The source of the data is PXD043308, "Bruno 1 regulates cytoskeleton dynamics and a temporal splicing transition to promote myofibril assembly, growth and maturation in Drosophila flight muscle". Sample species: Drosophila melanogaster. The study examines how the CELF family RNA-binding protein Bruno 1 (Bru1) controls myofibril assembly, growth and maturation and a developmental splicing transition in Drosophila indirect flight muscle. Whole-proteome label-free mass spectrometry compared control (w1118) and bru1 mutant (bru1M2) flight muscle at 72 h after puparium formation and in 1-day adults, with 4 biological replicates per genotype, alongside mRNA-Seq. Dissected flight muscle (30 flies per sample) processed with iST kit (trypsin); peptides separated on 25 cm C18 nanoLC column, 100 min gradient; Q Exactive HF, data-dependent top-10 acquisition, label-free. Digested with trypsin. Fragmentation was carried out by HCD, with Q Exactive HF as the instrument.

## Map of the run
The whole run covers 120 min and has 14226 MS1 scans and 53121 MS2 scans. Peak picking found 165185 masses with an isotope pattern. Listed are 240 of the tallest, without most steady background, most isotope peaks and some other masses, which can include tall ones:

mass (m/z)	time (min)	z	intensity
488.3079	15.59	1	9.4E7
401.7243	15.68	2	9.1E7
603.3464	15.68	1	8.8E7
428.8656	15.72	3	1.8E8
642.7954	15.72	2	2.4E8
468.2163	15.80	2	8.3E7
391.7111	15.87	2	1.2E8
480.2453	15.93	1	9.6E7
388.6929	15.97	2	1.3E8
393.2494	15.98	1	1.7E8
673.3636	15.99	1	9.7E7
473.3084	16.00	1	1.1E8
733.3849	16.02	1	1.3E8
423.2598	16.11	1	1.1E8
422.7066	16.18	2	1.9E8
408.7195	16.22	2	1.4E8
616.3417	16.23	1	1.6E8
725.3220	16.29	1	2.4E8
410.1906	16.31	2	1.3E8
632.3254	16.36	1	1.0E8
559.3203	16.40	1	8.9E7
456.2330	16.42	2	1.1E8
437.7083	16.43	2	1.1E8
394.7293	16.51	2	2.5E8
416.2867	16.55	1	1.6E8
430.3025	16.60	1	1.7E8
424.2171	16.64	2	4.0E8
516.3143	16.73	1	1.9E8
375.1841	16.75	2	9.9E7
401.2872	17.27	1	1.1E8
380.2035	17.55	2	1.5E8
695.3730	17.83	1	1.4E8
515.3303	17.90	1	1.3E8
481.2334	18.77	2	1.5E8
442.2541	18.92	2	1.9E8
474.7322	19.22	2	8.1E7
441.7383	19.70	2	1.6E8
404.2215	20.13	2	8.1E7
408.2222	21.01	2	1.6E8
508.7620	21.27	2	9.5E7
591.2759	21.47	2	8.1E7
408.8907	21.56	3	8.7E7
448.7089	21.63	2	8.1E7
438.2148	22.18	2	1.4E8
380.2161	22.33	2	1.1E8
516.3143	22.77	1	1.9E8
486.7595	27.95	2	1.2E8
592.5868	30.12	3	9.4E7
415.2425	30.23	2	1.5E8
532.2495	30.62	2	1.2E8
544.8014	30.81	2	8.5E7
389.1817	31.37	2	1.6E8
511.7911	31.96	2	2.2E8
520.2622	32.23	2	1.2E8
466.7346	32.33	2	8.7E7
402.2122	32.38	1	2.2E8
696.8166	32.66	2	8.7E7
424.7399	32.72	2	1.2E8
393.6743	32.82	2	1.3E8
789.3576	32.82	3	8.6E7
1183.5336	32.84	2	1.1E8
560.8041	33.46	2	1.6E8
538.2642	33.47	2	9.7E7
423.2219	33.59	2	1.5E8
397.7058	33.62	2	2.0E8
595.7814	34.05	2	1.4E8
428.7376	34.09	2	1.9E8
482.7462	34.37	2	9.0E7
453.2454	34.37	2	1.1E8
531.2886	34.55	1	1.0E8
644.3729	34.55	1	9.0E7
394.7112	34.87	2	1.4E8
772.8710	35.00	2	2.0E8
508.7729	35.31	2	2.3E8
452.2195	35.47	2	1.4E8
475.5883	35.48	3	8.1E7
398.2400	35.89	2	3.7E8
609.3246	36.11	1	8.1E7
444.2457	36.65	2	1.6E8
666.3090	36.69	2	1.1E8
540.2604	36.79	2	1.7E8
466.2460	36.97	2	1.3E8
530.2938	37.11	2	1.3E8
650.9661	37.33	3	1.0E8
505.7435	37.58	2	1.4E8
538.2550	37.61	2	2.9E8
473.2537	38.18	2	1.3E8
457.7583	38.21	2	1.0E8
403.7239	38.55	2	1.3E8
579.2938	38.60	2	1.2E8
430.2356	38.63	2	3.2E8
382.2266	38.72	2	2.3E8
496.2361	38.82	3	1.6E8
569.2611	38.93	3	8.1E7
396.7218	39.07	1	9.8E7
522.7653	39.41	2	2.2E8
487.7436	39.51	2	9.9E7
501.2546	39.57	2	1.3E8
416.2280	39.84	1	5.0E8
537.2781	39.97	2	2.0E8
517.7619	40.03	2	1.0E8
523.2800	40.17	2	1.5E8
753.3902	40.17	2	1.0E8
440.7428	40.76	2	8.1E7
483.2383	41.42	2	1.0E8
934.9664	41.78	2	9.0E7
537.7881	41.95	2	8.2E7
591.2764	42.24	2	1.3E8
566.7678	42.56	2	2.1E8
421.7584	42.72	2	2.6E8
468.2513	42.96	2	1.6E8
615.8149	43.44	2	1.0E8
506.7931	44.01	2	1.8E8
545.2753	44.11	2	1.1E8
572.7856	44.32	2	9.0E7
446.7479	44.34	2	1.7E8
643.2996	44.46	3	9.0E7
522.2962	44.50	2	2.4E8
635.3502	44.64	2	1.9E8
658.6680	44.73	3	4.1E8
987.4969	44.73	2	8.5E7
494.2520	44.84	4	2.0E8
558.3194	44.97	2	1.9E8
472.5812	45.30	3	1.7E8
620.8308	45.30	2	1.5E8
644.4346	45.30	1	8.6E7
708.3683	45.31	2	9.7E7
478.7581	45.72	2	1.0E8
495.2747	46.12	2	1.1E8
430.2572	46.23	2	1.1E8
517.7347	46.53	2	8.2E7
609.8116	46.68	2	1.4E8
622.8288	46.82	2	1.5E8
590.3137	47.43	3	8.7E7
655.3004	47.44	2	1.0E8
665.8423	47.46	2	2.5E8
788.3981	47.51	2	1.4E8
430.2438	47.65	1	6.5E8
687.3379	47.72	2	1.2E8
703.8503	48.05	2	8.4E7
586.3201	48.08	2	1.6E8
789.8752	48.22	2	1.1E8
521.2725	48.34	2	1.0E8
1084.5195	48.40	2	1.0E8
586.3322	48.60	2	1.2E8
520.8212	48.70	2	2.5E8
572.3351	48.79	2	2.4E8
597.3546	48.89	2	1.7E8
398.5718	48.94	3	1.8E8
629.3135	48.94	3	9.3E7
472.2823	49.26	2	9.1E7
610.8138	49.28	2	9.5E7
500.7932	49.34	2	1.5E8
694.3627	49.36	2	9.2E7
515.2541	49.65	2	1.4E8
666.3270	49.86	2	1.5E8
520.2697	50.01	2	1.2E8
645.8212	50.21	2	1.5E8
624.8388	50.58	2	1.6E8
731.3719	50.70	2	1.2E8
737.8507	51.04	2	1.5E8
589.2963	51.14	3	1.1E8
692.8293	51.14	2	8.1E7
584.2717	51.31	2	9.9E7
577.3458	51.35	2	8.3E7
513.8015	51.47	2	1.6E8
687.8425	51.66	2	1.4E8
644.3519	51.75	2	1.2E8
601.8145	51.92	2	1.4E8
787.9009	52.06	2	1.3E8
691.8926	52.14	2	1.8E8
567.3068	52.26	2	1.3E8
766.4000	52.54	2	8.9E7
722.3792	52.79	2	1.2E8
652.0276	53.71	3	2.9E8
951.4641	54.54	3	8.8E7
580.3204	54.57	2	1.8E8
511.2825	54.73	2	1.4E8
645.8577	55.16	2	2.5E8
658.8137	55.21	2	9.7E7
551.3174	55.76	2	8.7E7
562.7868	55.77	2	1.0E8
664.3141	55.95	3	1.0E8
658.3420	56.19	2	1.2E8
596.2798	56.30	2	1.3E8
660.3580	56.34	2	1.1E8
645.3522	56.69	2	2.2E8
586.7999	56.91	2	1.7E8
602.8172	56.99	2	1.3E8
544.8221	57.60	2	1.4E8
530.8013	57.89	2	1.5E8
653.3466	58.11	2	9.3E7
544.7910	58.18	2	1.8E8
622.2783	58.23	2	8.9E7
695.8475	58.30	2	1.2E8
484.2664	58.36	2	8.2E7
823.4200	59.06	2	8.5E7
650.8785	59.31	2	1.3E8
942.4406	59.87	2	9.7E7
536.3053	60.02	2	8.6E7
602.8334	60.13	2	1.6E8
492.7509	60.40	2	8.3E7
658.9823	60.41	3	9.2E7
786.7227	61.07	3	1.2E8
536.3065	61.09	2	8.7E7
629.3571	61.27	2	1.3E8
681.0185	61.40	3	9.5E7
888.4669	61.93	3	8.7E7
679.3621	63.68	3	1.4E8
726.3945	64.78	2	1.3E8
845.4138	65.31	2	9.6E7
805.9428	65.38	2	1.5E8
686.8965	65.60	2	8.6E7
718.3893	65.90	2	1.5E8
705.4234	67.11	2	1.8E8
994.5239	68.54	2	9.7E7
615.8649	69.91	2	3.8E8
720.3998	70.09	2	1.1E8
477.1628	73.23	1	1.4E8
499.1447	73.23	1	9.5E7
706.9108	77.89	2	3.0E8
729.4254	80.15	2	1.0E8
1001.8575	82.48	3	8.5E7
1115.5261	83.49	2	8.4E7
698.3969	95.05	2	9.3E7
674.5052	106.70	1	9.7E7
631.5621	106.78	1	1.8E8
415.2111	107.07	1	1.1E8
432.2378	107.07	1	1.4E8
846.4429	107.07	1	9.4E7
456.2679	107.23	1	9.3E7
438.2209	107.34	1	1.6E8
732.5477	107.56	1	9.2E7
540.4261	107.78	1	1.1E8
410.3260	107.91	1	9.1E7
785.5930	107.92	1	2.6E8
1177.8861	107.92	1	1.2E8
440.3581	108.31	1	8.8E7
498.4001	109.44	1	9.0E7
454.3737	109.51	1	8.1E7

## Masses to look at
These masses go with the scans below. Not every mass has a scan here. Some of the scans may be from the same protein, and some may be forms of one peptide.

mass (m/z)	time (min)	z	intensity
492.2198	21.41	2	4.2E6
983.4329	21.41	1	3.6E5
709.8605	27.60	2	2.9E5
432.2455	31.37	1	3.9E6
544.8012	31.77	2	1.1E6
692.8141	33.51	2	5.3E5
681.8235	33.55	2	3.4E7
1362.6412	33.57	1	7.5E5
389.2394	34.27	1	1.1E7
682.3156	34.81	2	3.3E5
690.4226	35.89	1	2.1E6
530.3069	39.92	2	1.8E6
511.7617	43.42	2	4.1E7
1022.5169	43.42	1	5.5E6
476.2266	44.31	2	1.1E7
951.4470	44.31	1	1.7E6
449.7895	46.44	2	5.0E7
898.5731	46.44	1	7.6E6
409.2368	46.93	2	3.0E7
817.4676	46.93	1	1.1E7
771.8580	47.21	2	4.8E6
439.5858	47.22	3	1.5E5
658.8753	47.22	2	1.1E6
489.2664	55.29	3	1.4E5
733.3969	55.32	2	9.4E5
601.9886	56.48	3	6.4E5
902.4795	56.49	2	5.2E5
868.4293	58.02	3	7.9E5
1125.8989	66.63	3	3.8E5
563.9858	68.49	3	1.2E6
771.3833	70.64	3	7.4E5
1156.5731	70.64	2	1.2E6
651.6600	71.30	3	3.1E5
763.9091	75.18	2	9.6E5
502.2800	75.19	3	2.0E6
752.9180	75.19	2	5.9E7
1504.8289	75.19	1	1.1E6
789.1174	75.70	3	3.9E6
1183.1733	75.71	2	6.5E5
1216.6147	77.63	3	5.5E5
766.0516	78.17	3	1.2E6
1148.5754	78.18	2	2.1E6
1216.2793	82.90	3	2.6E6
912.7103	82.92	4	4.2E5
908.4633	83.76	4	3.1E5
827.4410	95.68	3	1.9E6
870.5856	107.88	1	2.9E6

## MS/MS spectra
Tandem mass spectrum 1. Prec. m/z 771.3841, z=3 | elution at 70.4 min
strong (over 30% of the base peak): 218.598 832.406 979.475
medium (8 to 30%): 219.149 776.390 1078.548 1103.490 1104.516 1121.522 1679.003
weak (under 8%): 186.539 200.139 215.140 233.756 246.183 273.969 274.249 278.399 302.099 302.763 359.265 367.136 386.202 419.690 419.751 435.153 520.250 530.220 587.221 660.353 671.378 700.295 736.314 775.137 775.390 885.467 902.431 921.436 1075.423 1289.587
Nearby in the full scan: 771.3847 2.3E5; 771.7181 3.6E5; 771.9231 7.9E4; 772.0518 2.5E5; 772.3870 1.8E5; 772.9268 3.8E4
Top candidate: STLTDM(+15.99)AIASGGIVFGDDADLVK
Certainty: high
From: Heat shock protein 60A (Hsp60A, O02649)
Peak assignments: 246.183 = y2, 359.265 = y3, 660.353 = y6, 775.390 = y7, 832.406 = y8, 979.475 = y9, 1078.548 = y10, 736.314 = b7, 1121.522 = b12, 902.431 = b9-18, 1103.490 = b12-18, 215.140 = internal-TL, 302.099 = internal-DDA, 435.153 = internal-TDM(+15.99)A

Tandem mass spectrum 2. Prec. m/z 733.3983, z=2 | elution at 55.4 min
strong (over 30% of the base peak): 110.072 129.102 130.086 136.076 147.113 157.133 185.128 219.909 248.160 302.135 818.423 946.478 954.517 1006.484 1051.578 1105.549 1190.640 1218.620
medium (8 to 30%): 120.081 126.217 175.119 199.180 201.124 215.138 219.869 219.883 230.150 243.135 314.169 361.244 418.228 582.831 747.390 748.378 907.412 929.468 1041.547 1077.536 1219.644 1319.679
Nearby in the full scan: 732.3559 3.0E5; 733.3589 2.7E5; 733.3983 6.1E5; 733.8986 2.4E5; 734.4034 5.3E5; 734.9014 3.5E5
Top candidate: VSDLGQVGEVVITK plus a sodium ion in place of a proton (+21.982 Da), site not determined
Certainty: high
From: Heat shock protein 60A (Hsp60A, O02649)
Peak assignments: 147.113 = y1, 248.160 = y2, 361.244 = y3, 1051.578 = y10, 582.831 = y11^2, 302.135 = b3, 907.412 = b9, 1006.484 = b10, 1105.549 = b11, 1218.620 = b12, 1319.679 = b13, 129.102 = y1-18, 130.086 = y1-17, 230.150 = y2-18, 1190.640 = a12, 215.138 = internal-IT

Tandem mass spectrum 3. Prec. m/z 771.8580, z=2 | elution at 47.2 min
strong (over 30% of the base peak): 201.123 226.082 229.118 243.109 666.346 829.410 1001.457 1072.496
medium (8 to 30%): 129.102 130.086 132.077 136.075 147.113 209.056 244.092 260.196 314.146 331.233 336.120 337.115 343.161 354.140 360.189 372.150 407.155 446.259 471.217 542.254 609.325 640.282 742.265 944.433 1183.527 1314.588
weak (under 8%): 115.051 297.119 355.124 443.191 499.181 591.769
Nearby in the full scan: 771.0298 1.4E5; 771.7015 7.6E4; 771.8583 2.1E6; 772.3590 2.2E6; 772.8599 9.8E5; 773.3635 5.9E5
Top candidate: VENQAGDYGYDALK
Certainty: very high
From: Heat shock protein 60A (Hsp60A, O02649)
Peak assignments: 147.113 = y1, 260.196 = y2, 331.233 = y3, 446.259 = y4, 609.325 = y5, 666.346 = y6, 829.410 = y7, 944.433 = y8, 1001.457 = y9, 1072.496 = y10, 1314.588 = y12, 229.118 = b2, 343.161 = b3, 471.217 = b4, 542.254 = b5, 129.102 = y1-18, 130.086 = y1-17, 1183.527 = y11-17, 591.769 = y11-18^2, 201.123 = a2, 226.082 = internal-EN-18, 243.109 = internal-NQ, 244.092 = internal-EN, 314.146 = internal-NQA, 336.120 = internal-GDY, 354.140 = internal-ENQ-18, 372.150 = internal-ENQ, 407.155 = internal-AGDY, 443.191 = internal-ENQA, 499.181 = internal-DYGY, 136.075 = immonium Y

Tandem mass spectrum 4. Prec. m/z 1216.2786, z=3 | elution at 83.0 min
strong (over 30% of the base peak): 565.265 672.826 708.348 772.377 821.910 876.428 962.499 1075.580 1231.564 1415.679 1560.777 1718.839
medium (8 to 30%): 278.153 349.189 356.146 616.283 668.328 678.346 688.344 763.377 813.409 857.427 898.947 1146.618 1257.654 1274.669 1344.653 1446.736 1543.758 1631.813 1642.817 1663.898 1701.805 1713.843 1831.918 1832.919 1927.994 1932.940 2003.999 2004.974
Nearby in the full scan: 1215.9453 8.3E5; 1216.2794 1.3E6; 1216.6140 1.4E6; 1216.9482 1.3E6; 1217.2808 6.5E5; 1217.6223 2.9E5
Top candidate: TM(+15.99)SRPVSTPEEIAQVATISANGDQAIGNLISEAMK picked at isotope +1
Certainty: very high
From: Heat shock protein 60A (Hsp60A, O02649)
Peak assignments: 278.153 = y2, 349.189 = y3, 565.265 = y5, 678.346 = y6, 962.499 = y9, 1075.580 = y10, 1146.618 = y11, 1274.669 = y12, 1446.736 = y14, 1560.777 = y15, 1631.813 = y16, 1718.839 = y17, 1831.918 = y18, 1932.940 = y19, 2003.999 = y20, 688.344 = b6, 876.428 = b8, 1231.564 = b11, 616.283 = b11^2, 1344.653 = b12, 672.826 = b12^2, 1415.679 = b13, 708.348 = b13^2, 1543.758 = b14, 772.377 = b14^2, 1642.817 = b15, 821.910 = b15^2, 1713.843 = b16, 857.427 = b16^2, 1927.994 = b18, 1257.654 = y12-17, 1701.805 = y17-17, 763.377 = b14-18^2, 813.409 = b15-17^2, 898.947 = b17-18^2, 356.146 = internal-PEE, 668.328 = internal-PEEIAQ, 1832.919 = y18 iso1

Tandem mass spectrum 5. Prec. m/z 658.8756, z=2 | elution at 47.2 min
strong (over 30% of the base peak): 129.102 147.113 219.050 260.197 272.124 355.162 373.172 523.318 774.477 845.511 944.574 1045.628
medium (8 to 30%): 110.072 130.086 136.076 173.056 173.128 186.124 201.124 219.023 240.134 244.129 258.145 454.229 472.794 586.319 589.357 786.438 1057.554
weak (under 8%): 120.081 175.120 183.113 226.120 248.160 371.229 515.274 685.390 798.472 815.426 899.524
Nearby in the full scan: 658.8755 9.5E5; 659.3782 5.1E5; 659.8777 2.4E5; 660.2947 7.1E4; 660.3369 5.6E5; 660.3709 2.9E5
Top candidate: DGVTVAK(+57.02)SIELK
Certainty: high
From: Heat shock protein 60A (Hsp60A, O02649)
Peak assignments: 147.113 = y1, 260.197 = y2, 589.357 = y5, 774.477 = y6, 845.511 = y7, 944.574 = y8, 472.794 = y8^2, 1045.628 = y9, 523.318 = y9^2, 173.056 = b2, 272.124 = b3, 373.172 = b4, 815.426 = b8, 1057.554 = b10, 129.102 = y1-18, 130.086 = y1-17, 371.229 = y3-18, 355.162 = b4-18, 454.229 = b5-18, 244.129 = a3, 173.128 = internal-VT-28, 183.113 = internal-VT-18, 201.124 = internal-VT, 240.134 = internal-GVT-18, 258.145 = internal-GVT

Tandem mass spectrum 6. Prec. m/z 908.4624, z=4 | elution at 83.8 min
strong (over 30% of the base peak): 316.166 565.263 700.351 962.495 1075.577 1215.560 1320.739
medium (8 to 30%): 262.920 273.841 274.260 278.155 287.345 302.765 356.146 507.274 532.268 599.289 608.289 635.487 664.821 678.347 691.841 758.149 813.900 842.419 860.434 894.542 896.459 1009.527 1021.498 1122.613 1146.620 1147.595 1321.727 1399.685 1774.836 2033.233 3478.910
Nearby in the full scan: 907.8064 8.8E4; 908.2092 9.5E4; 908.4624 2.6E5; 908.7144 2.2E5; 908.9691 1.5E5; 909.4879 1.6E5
Top candidate: TMSRPVSTPEEIAQVATISANGDQAIGNLISEAMK picked at isotope +1
Certainty: moderate
Runners-up: TMSRPVSTPEEIAQVATISAN(+0.98)GDQAIGNLISEAMK, very low
The 1 Da shift has two readings: isotope or deamidation.
From: Heat shock protein 60A (Hsp60A, O02649)
Peak assignments (first sequence): 278.155 = y2, 565.263 = y5, 678.347 = y6, 962.495 = y9, 1075.577 = y10, 1146.620 = y11, 860.434 = b8, 1215.560 = b11, 608.289 = b11^2, 664.821 = b12^2, 1399.685 = b13, 700.351 = b13^2, 813.900 = b15^2, 842.419 = b8-18, 599.289 = b11-18^2, 691.841 = b13-17^2, 356.146 = internal-PEE

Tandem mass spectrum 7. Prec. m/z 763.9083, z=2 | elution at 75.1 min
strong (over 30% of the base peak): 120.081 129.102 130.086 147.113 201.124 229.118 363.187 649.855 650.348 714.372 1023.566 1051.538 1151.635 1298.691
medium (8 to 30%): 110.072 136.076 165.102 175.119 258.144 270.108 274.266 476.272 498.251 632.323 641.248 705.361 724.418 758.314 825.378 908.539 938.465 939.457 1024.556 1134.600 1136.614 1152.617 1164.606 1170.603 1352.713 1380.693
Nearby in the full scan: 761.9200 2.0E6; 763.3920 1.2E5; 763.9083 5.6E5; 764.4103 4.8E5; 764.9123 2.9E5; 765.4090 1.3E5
Top candidate: VEFQDALLLLSEK + a sodium ion in place of a proton (+21.982 Da) (site open)
Certainty: high
From: Heat shock protein 60A (Hsp60A, O02649)
Peak assignments: 147.113 = y1, 363.187 = y3, 476.272 = y4, 1023.566 = y9, 1151.635 = y10, 1298.691 = y11, 649.855 = y11^2, 714.372 = y12^2, 229.118 = b2, 641.248 = b5, 825.378 = b7, 938.465 = b8, 1051.538 = b9, 1164.606 = b10, 1380.693 = b12, 129.102 = y1-18, 130.086 = y1-17, 258.144 = y2-18, 1134.600 = y10-17, 705.361 = y12-18^2, 201.124 = a2, 1352.713 = a12, 120.081 = immonium F

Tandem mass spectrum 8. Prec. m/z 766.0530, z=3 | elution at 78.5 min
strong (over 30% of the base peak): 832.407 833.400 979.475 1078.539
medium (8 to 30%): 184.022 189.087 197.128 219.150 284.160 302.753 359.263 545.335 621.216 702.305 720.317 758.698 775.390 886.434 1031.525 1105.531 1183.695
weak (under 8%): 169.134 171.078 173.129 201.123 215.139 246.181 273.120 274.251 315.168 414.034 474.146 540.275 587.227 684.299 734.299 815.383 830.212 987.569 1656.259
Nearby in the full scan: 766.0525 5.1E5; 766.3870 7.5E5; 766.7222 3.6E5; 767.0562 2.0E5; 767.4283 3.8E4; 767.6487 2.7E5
Compared with scan 1, the neutral mass is about 15.99 Da lighter. Shared peaks include scan 1's y2, y3, y7, y8, y9 and y10. Moved by the same mass: scan 1's b7 to 720.317, b12 to 1105.531.
Top candidate: STLTDMAIASGGIVFGDDADLVK
Certainty: very high
From: Heat shock protein 60A (Hsp60A, O02649)
Peak assignments: 246.181 = y2, 359.263 = y3, 545.335 = y5, 775.390 = y7, 832.407 = y8, 979.475 = y9, 1078.539 = y10, 189.087 = b2, 720.317 = b7, 833.400 = b8, 1105.531 = b12, 171.078 = b2-18, 284.160 = b3-18, 702.305 = b7-18, 815.383 = b8-18, 886.434 = b9-18, 197.128 = internal-TL-18, 215.139 = internal-TL, 273.120 = internal-ASGG, 315.168 = internal-SGGI

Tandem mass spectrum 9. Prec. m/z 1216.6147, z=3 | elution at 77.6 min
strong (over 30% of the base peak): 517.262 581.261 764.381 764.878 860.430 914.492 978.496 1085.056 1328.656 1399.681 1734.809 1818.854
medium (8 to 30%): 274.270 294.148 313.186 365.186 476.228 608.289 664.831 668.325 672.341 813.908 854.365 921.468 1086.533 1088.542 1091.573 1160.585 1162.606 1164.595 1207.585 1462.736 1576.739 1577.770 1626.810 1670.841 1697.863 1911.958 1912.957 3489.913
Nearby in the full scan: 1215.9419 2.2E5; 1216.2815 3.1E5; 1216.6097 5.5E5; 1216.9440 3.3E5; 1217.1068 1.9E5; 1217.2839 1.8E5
Top candidate: TMSRPVSTPEEIAQVATISANGDQAIGNLISEAM(+15.99)K picked at isotope +2
Certainty: high
From: Heat shock protein 60A (Hsp60A, O02649)
Peak assignments: 294.148 = y2, 365.186 = y3, 581.261 = y5, 921.468 = y8, 978.496 = y9, 1091.573 = y10, 1162.606 = y11, 1462.736 = y14, 1576.739 = y15, 1734.809 = y17, 476.228 = b4, 672.341 = b6, 860.430 = b8, 1086.533 = b10, 608.289 = b11^2, 1328.656 = b12, 664.831 = b12^2, 1399.681 = b13, 764.381 = b14^2, 1626.810 = b15, 813.908 = b15^2, 1697.863 = b16, 1911.958 = b18, 517.262 = y5-64, 914.492 = y9-64, 1670.841 = y17-64, 313.186 = internal-IAQ, 668.325 = internal-PEEIAQ, 764.878 = b14^2 iso1, 1912.957 = b18 iso1

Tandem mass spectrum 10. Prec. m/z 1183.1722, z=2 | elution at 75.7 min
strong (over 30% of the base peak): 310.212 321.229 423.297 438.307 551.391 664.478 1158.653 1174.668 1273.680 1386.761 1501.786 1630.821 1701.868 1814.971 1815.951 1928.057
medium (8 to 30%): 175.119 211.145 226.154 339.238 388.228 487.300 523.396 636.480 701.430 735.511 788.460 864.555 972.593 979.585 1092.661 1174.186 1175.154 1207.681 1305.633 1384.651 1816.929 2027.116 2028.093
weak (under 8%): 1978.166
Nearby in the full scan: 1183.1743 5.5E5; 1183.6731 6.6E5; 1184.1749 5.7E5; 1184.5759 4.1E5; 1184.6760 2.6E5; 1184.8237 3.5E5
Top candidate: KPLVIIAEDIDGEALSTLVVNR
Certainty: very high
From: Heat shock protein 60A (Hsp60A, O02649)
Peak assignments: 175.119 = y1, 388.228 = y3, 487.300 = y4, 701.430 = y6, 788.460 = y7, 972.593 = y9, 1158.653 = y11, 1273.680 = y12, 1386.761 = y13, 1501.786 = y14, 1630.821 = y15, 1701.868 = y16, 1814.971 = y17, 1928.057 = y18, 2027.116 = y19, 226.154 = b2, 339.238 = b3, 438.307 = b4, 551.391 = b5, 664.478 = b6, 735.511 = b7, 864.555 = b8, 979.585 = b9, 1092.661 = b10, 1207.681 = b11, 321.229 = b3-18, 523.396 = a5, 636.480 = a6, 1174.186 = prec-18^2, 1174.668 = prec-17^2, 211.145 = internal-PL, 310.212 = internal-PLV, 423.297 = internal-PLVI

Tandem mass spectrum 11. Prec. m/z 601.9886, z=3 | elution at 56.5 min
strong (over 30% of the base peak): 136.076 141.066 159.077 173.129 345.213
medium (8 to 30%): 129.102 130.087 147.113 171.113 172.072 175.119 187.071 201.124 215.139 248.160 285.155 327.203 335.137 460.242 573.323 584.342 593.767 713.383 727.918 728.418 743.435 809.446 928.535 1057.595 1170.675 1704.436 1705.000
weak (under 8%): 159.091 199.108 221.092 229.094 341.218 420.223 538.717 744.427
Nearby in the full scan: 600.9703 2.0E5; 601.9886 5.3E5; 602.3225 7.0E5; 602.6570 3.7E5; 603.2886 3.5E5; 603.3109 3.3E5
Top candidate: GEYGNLIEK(+57.02)GIIDPTK
Certainty: moderate
From: Heat shock protein 60A (Hsp60A, O02649), if the peptide is right
Peak assignments: 147.113 = y1, 248.160 = y2, 345.213 = y3, 460.242 = y4, 573.323 = y5, 743.435 = y7, 928.535 = y8, 1057.595 = y9, 1170.675 = y10, 727.918 = y13^2, 809.446 = y14^2, 187.071 = b2, 129.102 = y1-18, 130.087 = y1-17, 327.203 = y3-18, 159.077 = a2, 171.113 = internal-GI, 172.072 = internal-GN, 199.108 = internal-PT, 221.092 = internal-YG, 285.155 = internal-GNL, 335.137 = internal-YGN, 341.218 = internal-NLI, 136.076 = immonium Y, 728.418 = y13^2 iso1

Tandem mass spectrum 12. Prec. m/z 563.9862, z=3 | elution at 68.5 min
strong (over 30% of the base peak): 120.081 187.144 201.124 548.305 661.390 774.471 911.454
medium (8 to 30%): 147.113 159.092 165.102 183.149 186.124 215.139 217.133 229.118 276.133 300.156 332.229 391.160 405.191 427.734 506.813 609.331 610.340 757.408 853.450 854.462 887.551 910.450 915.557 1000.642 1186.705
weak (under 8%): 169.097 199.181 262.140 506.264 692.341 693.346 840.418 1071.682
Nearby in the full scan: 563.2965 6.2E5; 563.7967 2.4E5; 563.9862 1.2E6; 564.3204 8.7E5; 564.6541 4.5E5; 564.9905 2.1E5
Against scan 7, this peptide measures about 163.13 Da heavier. Recurring here: that scan's b2 and y1. Shifted by that mass: that scan's y9 to 1186.705 (y10 here).
Top candidate: VEFQDALLLLSEK(+57.02)K
Certainty: moderate
Runners-up: VEFQDALLLLSEKK(+57.02), very low
Positional isomers that this scan does not fully resolve.
From: Heat shock protein 60A (Hsp60A, O02649)
Peak assignments (first sequence): 147.113 = y1, 332.229 = y2, 548.305 = y4, 661.390 = y5, 774.471 = y6, 887.551 = y7, 1000.642 = y8, 1071.682 = y9, 1186.705 = y10, 229.118 = b2, 201.124 = a2, 276.133 = internal-FQ, 300.156 = internal-DAL, 391.160 = internal-FQD, 120.081 = immonium F

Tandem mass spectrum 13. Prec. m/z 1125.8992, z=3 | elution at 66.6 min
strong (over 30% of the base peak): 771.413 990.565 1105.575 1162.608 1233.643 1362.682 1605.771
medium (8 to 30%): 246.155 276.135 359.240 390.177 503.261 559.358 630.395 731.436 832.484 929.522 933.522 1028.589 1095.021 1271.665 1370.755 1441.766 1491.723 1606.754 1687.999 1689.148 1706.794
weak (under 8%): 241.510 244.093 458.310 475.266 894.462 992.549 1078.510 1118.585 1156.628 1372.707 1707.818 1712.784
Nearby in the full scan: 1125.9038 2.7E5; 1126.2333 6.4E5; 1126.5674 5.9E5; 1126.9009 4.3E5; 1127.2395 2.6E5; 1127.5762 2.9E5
Top candidate: FQNIGAK(+57.02)LVQDVANNTNEEAGDGTTTATVLAR
Certainty: moderate
From: Heat shock protein 60A (Hsp60A, O02649) (or a close relative), if the peptide is right
Peak assignments: 246.155 = y2, 359.240 = y3, 458.310 = y4, 559.358 = y5, 630.395 = y6, 731.436 = y7, 832.484 = y8, 933.522 = y9, 990.565 = y10, 1105.575 = y11, 1162.608 = y12, 1233.643 = y13, 1362.682 = y14, 1491.723 = y15, 1605.771 = y16, 1706.794 = y17, 276.135 = b2, 390.177 = b3, 503.261 = b4, 929.522 = b8, 1028.589 = b9, 1156.628 = b10, 1271.665 = b11, 1370.755 = b12, 1441.766 = b13, 475.266 = a4, 244.093 = internal-QD

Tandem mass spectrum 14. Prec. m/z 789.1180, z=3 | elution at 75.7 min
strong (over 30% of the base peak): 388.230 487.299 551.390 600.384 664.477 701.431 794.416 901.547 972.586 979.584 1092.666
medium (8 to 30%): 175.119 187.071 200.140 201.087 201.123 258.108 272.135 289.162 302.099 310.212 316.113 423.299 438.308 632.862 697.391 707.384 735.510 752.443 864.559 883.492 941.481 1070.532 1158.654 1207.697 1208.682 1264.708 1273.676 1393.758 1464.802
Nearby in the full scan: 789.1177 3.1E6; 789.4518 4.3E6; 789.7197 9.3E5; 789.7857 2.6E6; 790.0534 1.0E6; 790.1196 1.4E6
Same neutral mass as scan 10, at another charge and at about the same time. Recurring here: scan 10's b11, y1, y3, y4, y6, y9, y11 and y12.
Top candidate: KPLVIIAEDIDGEALSTLVVNR
Certainty: very high
From: Heat shock protein 60A (Hsp60A, O02649)
Peak assignments: 175.119 = y1, 289.162 = y2, 388.230 = y3, 487.299 = y4, 600.384 = y5, 701.431 = y6, 901.547 = y8, 972.586 = y9, 1158.654 = y11, 1273.676 = y12, 438.308 = b4, 551.390 = b5, 664.477 = b6, 735.510 = b7, 864.559 = b8, 979.584 = b9, 1092.666 = b10, 1207.697 = b11, 1264.708 = b12, 632.862 = b12^2, 1393.758 = b13, 697.391 = b13^2, 1464.802 = b14, 883.492 = b17^2, 272.135 = y2-17, 187.071 = internal-GE, 201.087 = internal-AE, 201.123 = internal-LS, 258.108 = internal-GEA, 302.099 = internal-DGE, 310.212 = internal-PLV, 316.113 = internal-AED, 423.299 = internal-PLVI
Probable co-eluting peptide: DFVLHTAVNDGQEFSGSIFQR, 3+, precursor 789.72. Ions: 707.384 = y6, 794.416 = y7, 941.481 = y8, 1070.532 = y9

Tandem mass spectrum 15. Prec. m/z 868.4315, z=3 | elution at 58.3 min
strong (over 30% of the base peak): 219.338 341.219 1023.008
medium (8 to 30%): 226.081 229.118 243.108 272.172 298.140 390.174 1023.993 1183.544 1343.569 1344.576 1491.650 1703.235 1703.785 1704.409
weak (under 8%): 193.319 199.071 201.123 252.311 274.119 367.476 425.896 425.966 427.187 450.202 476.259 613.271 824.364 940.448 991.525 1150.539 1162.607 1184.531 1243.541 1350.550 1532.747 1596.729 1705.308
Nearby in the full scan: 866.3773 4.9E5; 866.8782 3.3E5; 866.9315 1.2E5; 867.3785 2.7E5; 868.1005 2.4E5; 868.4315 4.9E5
Top candidate: not identified

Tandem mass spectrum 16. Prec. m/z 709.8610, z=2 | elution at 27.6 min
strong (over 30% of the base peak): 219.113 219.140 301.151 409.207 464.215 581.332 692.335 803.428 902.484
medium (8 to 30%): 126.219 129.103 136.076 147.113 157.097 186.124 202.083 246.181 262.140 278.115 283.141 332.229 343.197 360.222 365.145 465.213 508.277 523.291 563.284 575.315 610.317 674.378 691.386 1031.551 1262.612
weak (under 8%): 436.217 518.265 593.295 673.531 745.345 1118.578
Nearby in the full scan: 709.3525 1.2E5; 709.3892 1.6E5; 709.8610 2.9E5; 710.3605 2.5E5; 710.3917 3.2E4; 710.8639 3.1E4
Top candidate: VGGSSEVEVNEK(+57.02)K
Certainty: moderate
From: Heat shock protein 60A (Hsp60A, O02649), if the peptide is right
Peak assignments: 147.113 = y1, 332.229 = y2, 575.315 = y4, 674.378 = y5, 803.428 = y6, 902.484 = y7, 1031.551 = y8, 1118.578 = y9, 1262.612 = y11, 157.097 = b2, 301.151 = b4, 745.345 = b8, 283.141 = b4-18, 129.103 = a2, 186.124 = a3, 202.083 = internal-GGS

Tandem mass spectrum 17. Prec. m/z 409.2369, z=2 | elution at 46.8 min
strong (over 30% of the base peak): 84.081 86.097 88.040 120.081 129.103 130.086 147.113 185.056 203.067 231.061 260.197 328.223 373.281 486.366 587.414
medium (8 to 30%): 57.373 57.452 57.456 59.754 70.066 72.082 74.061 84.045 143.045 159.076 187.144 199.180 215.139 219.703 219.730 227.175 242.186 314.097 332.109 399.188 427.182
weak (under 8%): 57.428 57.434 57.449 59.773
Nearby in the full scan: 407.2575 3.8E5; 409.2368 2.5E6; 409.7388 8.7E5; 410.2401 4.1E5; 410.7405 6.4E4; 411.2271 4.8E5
Top candidate: DDTLLLK
Certainty: very high
From: Heat shock protein 60A (Hsp60A, O02649)
Peak assignments: 147.113 = y1, 260.197 = y2, 373.281 = y3, 486.366 = y4, 587.414 = y5, 231.061 = b2, 332.109 = b3, 129.103 = y1-18, 130.086 = y1-17, 242.186 = y2-18, 314.097 = b3-18, 427.182 = b4-18, 88.040 = a1, 203.067 = a2, 187.144 = internal-TL-28, 199.180 = internal-LL-28, 215.139 = internal-TL, 227.175 = internal-LL, 328.223 = internal-TLL, 74.061 = immonium T, 84.081 = immonium K-17, 86.097 = immonium L/I

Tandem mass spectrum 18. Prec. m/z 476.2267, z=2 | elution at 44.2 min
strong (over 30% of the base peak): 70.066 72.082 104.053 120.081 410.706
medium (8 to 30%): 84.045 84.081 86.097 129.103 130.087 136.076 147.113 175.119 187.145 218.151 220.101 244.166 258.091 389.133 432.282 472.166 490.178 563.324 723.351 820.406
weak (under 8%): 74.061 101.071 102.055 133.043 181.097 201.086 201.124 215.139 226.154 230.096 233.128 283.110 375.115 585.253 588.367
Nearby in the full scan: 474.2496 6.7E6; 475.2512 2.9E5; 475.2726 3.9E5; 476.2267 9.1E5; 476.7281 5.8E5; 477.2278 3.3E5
Top candidate: MPC(+57.02)MTIAK
Certainty: very high
From: Heat shock protein 60A (Hsp60A, O02649)
Peak assignments: 147.113 = y1, 218.151 = y2, 432.282 = y4, 563.324 = y5, 723.351 = y6, 820.406 = y7, 410.706 = y7^2, 389.133 = b3, 129.103 = y1-18, 130.087 = y1-17, 201.124 = y2-17, 187.145 = internal-TI-28, 215.139 = internal-TI, 230.096 = internal-PC(+57.02)-28, 258.091 = internal-PC(+57.02), 490.178 = internal-PC(+57.02)MT, 70.066 = immonium P, 74.061 = immonium T, 84.081 = immonium K-17, 86.097 = immonium L/I, 104.053 = immonium M, 133.043 = immonium C(cam)

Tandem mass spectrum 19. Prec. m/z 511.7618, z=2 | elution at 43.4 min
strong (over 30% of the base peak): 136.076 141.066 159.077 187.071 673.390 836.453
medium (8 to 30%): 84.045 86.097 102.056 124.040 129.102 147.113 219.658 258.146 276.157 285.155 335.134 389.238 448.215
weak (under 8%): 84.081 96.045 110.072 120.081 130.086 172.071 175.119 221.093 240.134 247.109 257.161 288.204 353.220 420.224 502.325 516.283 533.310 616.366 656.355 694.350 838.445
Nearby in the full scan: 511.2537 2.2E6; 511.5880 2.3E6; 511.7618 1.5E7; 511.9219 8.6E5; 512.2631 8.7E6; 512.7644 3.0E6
Top candidate: GEYGNLIEK
Certainty: very high
From: Heat shock protein 60A (Hsp60A, O02649)
Peak assignments: 147.113 = y1, 276.157 = y2, 389.238 = y3, 502.325 = y4, 616.366 = y5, 673.390 = y6, 836.453 = y7, 187.071 = b2, 129.102 = y1-18, 130.086 = y1-17, 258.146 = y2-18, 656.355 = y6-17, 159.077 = a2, 172.071 = internal-GN, 221.093 = internal-YG, 285.155 = internal-GNL, 335.134 = internal-YGN, 84.045 = immonium E-18, 84.081 = immonium K-17, 86.097 = immonium L/I, 102.056 = immonium E, 136.076 = immonium Y

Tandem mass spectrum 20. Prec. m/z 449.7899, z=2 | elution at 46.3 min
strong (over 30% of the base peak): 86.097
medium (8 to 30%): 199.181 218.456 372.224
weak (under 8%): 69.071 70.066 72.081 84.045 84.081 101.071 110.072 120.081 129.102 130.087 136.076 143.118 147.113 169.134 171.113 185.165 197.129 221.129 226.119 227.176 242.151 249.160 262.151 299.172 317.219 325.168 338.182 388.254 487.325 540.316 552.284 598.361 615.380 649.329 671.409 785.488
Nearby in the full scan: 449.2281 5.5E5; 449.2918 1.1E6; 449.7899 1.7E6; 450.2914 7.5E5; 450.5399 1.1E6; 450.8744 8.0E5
Top candidate: IGLQVAAVK
Certainty: very high
From: Heat shock protein 60A (Hsp60A, O02649)
Peak assignments: 147.113 = y1, 317.219 = y3, 388.254 = y4, 487.325 = y5, 615.380 = y6, 785.488 = y8, 171.113 = b2, 129.102 = y1-18, 130.087 = y1-17, 598.361 = y6-17, 143.118 = a2, 242.151 = internal-LQ, 299.172 = internal-GLQ, 72.081 = immonium V, 84.045 = immonium Q-17, 84.081 = immonium K-17, 86.097 = immonium L/I, 101.071 = immonium Q

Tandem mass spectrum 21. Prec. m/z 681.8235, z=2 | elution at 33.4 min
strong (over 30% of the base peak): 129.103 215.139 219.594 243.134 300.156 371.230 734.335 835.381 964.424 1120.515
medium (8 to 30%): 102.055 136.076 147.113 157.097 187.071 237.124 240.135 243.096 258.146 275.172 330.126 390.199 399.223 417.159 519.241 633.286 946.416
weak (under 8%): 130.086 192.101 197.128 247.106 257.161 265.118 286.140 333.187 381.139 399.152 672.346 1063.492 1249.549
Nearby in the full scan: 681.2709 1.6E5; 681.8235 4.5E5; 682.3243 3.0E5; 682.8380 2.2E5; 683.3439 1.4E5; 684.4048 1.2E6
Top candidate: LEGVETTNEDQK
Certainty: very high
From: Heat shock protein 60A (Hsp60A, O02649)
Peak assignments: 147.113 = y1, 275.172 = y2, 390.199 = y3, 519.241 = y4, 633.286 = y5, 734.335 = y6, 835.381 = y7, 964.424 = y8, 1063.492 = y9, 1120.515 = y10, 1249.549 = y11, 243.134 = b2, 300.156 = b3, 399.223 = b4, 129.103 = y1-18, 130.086 = y1-17, 257.161 = y2-18, 258.146 = y2-17, 946.416 = y8-18, 215.139 = a2, 371.230 = a4, 157.097 = internal-GV, 187.071 = internal-EG, 286.140 = internal-EGV, 102.055 = immonium E

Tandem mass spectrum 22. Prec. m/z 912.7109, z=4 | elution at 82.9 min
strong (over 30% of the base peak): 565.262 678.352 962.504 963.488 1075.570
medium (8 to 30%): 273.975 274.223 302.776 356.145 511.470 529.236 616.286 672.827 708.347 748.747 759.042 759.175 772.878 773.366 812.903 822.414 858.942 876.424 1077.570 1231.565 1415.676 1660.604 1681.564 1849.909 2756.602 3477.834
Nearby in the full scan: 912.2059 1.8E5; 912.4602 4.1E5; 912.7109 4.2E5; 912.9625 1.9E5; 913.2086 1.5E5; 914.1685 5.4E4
Top candidate: TM(+15.99)SRPVSTPEEIAQVATISANGDQAIGNLISEAMK picked at isotope +2
Certainty: low
Runners-up: TM(+15.99)SRPVSTPEEIAQVATISAN(+0.98)GDQAIGNLISEAMK picked at isotope +1, very low
The 1 Da shift has two readings: isotope or deamidation.
From: Heat shock protein 60A (Hsp60A, O02649), if the peptide is right
Peak assignments (first sequence): 565.262 = y5, 678.352 = y6, 962.504 = y9, 1075.570 = y10, 876.424 = b8, 1231.565 = b11, 616.286 = b11^2, 672.827 = b12^2, 1415.676 = b13, 708.347 = b13^2, 812.903 = b15-18^2, 356.145 = internal-PEE

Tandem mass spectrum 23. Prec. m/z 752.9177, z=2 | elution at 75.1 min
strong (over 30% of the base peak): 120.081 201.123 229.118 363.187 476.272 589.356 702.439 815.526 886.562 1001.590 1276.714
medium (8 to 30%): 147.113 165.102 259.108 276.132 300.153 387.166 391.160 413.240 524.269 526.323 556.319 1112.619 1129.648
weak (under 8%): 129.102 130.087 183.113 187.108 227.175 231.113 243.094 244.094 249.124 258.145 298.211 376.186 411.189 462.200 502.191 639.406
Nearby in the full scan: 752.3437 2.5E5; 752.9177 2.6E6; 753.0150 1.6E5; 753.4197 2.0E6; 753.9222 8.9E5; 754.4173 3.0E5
Against scan 7, the neutral mass is about 21.98 Da lighter. The peaks in common include that scan's b2, y1, y3 and y4. Moved by the same mass: scan 7's y9 to 1001.590, y10 to 1129.648, y11 to 1276.714.
Top candidate: VEFQDALLLLSEK
Certainty: very high
From: Heat shock protein 60A (Hsp60A, O02649)
Peak assignments: 147.113 = y1, 363.187 = y3, 476.272 = y4, 589.356 = y5, 702.439 = y6, 815.526 = y7, 886.562 = y8, 1001.590 = y9, 1129.648 = y10, 1276.714 = y11, 229.118 = b2, 376.186 = b3, 129.102 = y1-18, 130.087 = y1-17, 258.145 = y2-18, 1112.619 = y10-17, 556.319 = y10-18^2, 201.123 = a2, 227.175 = internal-LL, 244.094 = internal-QD, 276.132 = internal-FQ, 298.211 = internal-ALL, 300.153 = internal-DAL, 391.160 = internal-FQD, 413.240 = internal-DALL, 462.200 = internal-FQDA, 120.081 = immonium F

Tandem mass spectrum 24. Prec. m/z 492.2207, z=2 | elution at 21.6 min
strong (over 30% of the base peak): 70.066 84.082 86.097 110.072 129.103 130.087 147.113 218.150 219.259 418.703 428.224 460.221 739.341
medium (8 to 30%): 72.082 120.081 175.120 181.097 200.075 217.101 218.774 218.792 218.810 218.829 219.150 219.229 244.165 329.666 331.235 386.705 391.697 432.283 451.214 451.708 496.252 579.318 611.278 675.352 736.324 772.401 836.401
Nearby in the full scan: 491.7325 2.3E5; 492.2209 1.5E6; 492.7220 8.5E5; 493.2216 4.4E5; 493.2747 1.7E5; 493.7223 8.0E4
Compared with scan 18, this peptide measures about 31.99 Da heavier. Shared peaks include scan 18's y1, y2 and y4.
Top candidate: M(+15.99)PC(+57.02)M(+15.99)TIAK
Certainty: very high
From: Heat shock protein 60A (Hsp60A, O02649)
Peak assignments: 147.113 = y1, 218.150 = y2, 331.235 = y3, 432.283 = y4, 579.318 = y5, 739.341 = y6, 836.401 = y7, 418.703 = y7^2, 129.103 = y1-18, 130.087 = y1-17, 675.352 = y6-64, 772.401 = y7-64, 386.705 = y7-64^2, 181.097 = b2-64, 217.101 = a2, 460.221 = prec-64^2, 70.066 = immonium P, 84.082 = immonium K-17, 86.097 = immonium L/I

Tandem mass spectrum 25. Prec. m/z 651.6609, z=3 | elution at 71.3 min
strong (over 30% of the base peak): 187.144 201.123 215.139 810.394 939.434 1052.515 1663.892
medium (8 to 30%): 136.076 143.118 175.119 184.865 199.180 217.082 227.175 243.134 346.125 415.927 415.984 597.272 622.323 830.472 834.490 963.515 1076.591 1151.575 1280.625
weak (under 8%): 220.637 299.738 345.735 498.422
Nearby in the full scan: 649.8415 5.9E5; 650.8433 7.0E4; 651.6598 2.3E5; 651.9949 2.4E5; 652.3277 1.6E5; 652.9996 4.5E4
Top candidate: TLTDELEVIEGMK(+57.02)FDR
Certainty: moderate
From: Heat shock protein 60A (Hsp60A, O02649), if the peptide is right
Peak assignments: 175.119 = y1, 622.323 = y4, 810.394 = y6, 939.434 = y7, 1052.515 = y8, 1151.575 = y9, 1280.625 = y10, 215.139 = b2, 187.144 = a2, 217.082 = internal-TD, 243.134 = internal-EL, 346.125 = internal-TDE

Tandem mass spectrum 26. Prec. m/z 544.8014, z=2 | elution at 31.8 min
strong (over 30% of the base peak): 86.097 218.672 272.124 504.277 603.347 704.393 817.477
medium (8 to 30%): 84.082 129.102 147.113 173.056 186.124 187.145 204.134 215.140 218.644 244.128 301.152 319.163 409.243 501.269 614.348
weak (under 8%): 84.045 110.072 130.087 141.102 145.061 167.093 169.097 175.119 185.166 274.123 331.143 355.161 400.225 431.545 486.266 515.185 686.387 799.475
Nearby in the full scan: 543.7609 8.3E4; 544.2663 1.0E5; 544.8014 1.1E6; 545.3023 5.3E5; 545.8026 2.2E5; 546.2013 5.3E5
Top candidate: DGVITVK(+57.02)DGK
Certainty: moderate
From: Heat shock protein 60A (Hsp60A, O02649) (or a close relative), if the peptide is right
Peak assignments: 147.113 = y1, 204.134 = y2, 319.163 = y3, 504.277 = y4, 603.347 = y5, 704.393 = y6, 817.477 = y7, 409.243 = y7^2, 173.056 = b2, 272.124 = b3, 129.102 = y1-18, 130.087 = y1-17, 186.124 = y2-18, 301.152 = y3-18, 486.266 = y4-18, 686.387 = y6-18, 799.475 = y7-18, 145.061 = a2, 244.128 = a3, 187.145 = internal-IT-28, 215.140 = internal-IT, 501.269 = internal-TVK(+57.02)D, 84.082 = immonium K-17, 86.097 = immonium L/I

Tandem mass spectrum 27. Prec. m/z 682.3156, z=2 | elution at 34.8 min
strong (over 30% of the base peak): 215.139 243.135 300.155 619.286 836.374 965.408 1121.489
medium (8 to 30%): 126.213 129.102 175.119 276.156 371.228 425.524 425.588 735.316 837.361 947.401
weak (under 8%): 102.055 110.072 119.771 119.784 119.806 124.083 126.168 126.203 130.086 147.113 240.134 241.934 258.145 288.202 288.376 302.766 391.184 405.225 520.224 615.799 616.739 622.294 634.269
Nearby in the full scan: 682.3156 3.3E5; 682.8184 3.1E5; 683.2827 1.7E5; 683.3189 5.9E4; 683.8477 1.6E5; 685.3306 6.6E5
Compared with scan 21, the neutral mass is about 0.98 Da heavier. The peaks in common include scan 21's b2, b3 and y1. Shifted by that mass: that scan's y2 to 276.156, y3 to 391.184, y4 to 520.224, y5 to 634.269, y6 to 735.316.
Top candidate: LEGVETTNEDQ(+0.98)K
Certainty: very high
From: Heat shock protein 60A (Hsp60A, O02649)
Peak assignments: 147.113 = y1, 276.156 = y2, 391.184 = y3, 520.224 = y4, 634.269 = y5, 735.316 = y6, 965.408 = y8, 1121.489 = y10, 243.135 = b2, 300.155 = b3, 129.102 = y1-18, 130.086 = y1-17, 258.145 = y2-18, 947.401 = y8-18, 215.139 = a2, 102.055 = immonium E

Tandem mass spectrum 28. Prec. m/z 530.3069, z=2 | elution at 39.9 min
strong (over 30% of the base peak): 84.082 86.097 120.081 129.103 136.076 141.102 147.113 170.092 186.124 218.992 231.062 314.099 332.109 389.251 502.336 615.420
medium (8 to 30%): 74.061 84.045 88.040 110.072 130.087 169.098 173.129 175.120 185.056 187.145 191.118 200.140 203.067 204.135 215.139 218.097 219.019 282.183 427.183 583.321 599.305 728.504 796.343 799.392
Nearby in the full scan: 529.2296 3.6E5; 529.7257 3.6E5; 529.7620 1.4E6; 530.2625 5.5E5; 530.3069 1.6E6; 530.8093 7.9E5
Relative to scan 17, this peptide measures about 242.14 Da heavier. The peaks in common include scan 17's b2, b3 and y1. Shifted by that mass: that scan's y2 to 502.336 (y4 here), y3 to 615.420 (y5 here), y4 to 728.504 (y6 here).
Top candidate: DDTLLLK(+57.02)GK
Certainty: high
From: Heat shock protein 60A (Hsp60A, O02649)
Peak assignments: 147.113 = y1, 204.135 = y2, 389.251 = y3, 502.336 = y4, 615.420 = y5, 728.504 = y6, 231.062 = b2, 332.109 = b3, 129.103 = y1-18, 130.087 = y1-17, 186.124 = y2-18, 314.099 = b3-18, 427.183 = b4-18, 88.040 = a1, 203.067 = a2, 187.145 = internal-TL-28, 215.139 = internal-TL, 74.061 = immonium T, 84.082 = immonium K-17, 86.097 = immonium L/I

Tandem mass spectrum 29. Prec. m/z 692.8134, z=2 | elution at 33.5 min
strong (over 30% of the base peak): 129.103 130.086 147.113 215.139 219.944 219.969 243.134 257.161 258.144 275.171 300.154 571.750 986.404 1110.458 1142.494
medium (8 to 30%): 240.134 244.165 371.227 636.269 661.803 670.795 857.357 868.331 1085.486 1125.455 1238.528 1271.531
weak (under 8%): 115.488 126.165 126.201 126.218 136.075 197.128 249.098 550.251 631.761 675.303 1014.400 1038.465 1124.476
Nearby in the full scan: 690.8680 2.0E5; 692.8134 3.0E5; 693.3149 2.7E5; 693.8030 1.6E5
Against scan 21, this peptide measures about 21.98 Da heavier. Shared peaks include that scan's b2, b3, y1 and y2. Moved by the same mass: that scan's y7 to 857.357, y8 to 986.404, y10 to 1142.494, y11 to 1271.531.
Top candidate: LEGVETTNEDQK with a sodium ion in place of a proton (+21.982 Da) (unlocalised)
Certainty: high
From: Heat shock protein 60A (Hsp60A, O02649)
Peak assignments: 147.113 = y1, 275.171 = y2, 857.357 = y7, 986.404 = y8, 1142.494 = y10, 571.750 = y10^2, 1271.531 = y11, 636.269 = y11^2, 243.134 = b2, 300.154 = b3, 1110.458 = b10, 129.103 = y1-18, 130.086 = y1-17, 257.161 = y2-18, 258.144 = y2-17, 1124.476 = y10-18, 215.139 = a2

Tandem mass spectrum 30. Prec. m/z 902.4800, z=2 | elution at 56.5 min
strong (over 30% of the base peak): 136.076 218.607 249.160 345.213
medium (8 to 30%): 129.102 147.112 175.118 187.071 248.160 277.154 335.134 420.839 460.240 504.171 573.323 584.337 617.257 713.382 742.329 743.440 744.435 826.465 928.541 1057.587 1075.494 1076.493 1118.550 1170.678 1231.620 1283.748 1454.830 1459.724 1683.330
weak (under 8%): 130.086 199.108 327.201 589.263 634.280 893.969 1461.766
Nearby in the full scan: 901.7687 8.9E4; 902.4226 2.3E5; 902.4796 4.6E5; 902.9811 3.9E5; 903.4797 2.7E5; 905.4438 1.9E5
Relative to scan 19, the neutral mass is about 781.44 Da heavier. The peaks in common include that scan's b2 and y1. Moved by the same mass: scan 19's y2 to 1057.587 (y9 here), y3 to 1170.678 (y10 here), y4 to 1283.748 (y11 here), y6 to 1454.830 (y13 here).
Top candidate: GEYGNLIEK(+57.02)GIIDPTK
Certainty: moderate
From: Heat shock protein 60A (Hsp60A, O02649), if the peptide is right
Peak assignments: 147.112 = y1, 248.160 = y2, 345.213 = y3, 460.240 = y4, 573.323 = y5, 743.440 = y7, 928.541 = y8, 1057.587 = y9, 1170.678 = y10, 1283.748 = y11, 1454.830 = y13, 187.071 = b2, 634.280 = b6, 1118.550 = b10, 1231.620 = b11, 1459.724 = b13, 129.102 = y1-18, 130.086 = y1-17, 327.201 = y3-18, 504.171 = b5-17, 617.257 = b6-17, 893.969 = prec-17^2, 199.108 = internal-PT, 335.134 = internal-YGN, 136.076 = immonium Y

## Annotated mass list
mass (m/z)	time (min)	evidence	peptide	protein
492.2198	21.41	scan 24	M(+15.99)PC(+57.02)M(+15.99)TIAK	Hsp60A
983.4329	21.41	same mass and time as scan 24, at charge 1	M(+15.99)PC(+57.02)M(+15.99)TIAK	Hsp60A
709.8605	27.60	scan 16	VGGSSEVEVNEK(+57.02)K (uncertain)	Hsp60A, if the peptide is right
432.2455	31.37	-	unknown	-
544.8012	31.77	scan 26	DGVITVK(+57.02)DGK (uncertain)	Hsp60A (or a close relative), if the peptide is right
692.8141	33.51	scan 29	LEGVETTNEDQK with a sodium ion in place of a proton (+21.982 Da) (unlocalised)	Hsp60A
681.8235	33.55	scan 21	LEGVETTNEDQK	Hsp60A
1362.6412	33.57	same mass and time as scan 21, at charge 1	LEGVETTNEDQK	Hsp60A
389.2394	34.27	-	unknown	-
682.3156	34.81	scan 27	LEGVETTNEDQ(+0.98)K	Hsp60A
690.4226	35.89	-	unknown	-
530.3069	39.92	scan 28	DDTLLLK(+57.02)GK	Hsp60A
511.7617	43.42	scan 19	GEYGNLIEK	Hsp60A
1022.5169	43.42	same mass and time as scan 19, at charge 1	GEYGNLIEK	Hsp60A
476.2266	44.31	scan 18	MPC(+57.02)MTIAK	Hsp60A
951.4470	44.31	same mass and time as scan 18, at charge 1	MPC(+57.02)MTIAK	Hsp60A
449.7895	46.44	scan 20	IGLQVAAVK	Hsp60A
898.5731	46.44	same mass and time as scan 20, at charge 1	IGLQVAAVK	Hsp60A
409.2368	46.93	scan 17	DDTLLLK	Hsp60A
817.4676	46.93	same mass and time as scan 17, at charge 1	DDTLLLK	Hsp60A
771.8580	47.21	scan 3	VENQAGDYGYDALK	Hsp60A
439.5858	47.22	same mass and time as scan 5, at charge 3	DGVTVAK(+57.02)SIELK	Hsp60A
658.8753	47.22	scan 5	DGVTVAK(+57.02)SIELK	Hsp60A
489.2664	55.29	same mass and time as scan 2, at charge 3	VSDLGQVGEVVITK with a sodium ion in place of a proton (+21.982 Da) (unlocalised)	Hsp60A
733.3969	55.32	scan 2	VSDLGQVGEVVITK and a sodium ion in place of a proton (+21.982 Da), position not fixed by the fragments	Hsp60A
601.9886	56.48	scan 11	GEYGNLIEK(+57.02)GIIDPTK (uncertain)	Hsp60A, if the peptide is right
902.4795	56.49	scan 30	GEYGNLIEK(+57.02)GIIDPTK (uncertain)	Hsp60A, if the peptide is right
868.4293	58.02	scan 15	unknown	-
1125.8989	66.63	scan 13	FQNIGAK(+57.02)LVQDVANNTNEEAGDGTTTATVLAR (uncertain)	Hsp60A (or a close relative), if the peptide is right
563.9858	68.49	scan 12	VEFQDALLLLSEK(+57.02)K (site uncertain)	Hsp60A
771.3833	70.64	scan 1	STLTDM(+15.99)AIASGGIVFGDDADLVK	Hsp60A
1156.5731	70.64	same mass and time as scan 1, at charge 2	STLTDM(+15.99)AIASGGIVFGDDADLVK	Hsp60A
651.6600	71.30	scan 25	TLTDELEVIEGMK(+57.02)FDR (uncertain)	Hsp60A, if the peptide is right
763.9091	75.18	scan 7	VEFQDALLLLSEK with a sodium ion in place of a proton (+21.982 Da) (unlocalised)	Hsp60A
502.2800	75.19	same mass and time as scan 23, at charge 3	VEFQDALLLLSEK	Hsp60A
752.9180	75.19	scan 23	VEFQDALLLLSEK	Hsp60A
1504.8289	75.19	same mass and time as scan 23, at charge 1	VEFQDALLLLSEK	Hsp60A
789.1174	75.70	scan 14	KPLVIIAEDIDGEALSTLVVNR	Hsp60A
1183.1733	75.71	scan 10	KPLVIIAEDIDGEALSTLVVNR	Hsp60A
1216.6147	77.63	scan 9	TMSRPVSTPEEIAQVATISANGDQAIGNLISEAM(+15.99)K picked at isotope +2	Hsp60A
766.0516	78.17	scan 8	STLTDMAIASGGIVFGDDADLVK	Hsp60A
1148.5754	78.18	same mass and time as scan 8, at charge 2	STLTDMAIASGGIVFGDDADLVK	Hsp60A
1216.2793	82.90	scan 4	TM(+15.99)SRPVSTPEEIAQVATISANGDQAIGNLISEAMK picked at isotope +1	Hsp60A
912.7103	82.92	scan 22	TM(+15.99)SRPVSTPEEIAQVATISANGDQAIGNLISEAMK picked at isotope +2 (only a guess)	Hsp60A, if the peptide is right
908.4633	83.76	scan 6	TMSRPVSTPEEIAQVATISANGDQAIGNLISEAMK picked at isotope +1 (uncertain)	Hsp60A
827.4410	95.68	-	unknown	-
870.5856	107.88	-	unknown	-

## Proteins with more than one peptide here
- Scans 1, 2, 3, 4, 5, 6, 7, 8, 9, 10, 12, 14, 17, 18, 19, 20, 21, 23, 24, 27, 28 and 29: 14 peptides of Heat shock protein 60A (Hsp60A, O02649). These scans cover residues 72-83, 153-187, 233-246, 265-286, 289-297, 307-329, 335-357, 447-458, 470-477 and 490-512 of its 573 residues. Scans 11, 13, 16, 22, 25, 26 and 30 may belong here too.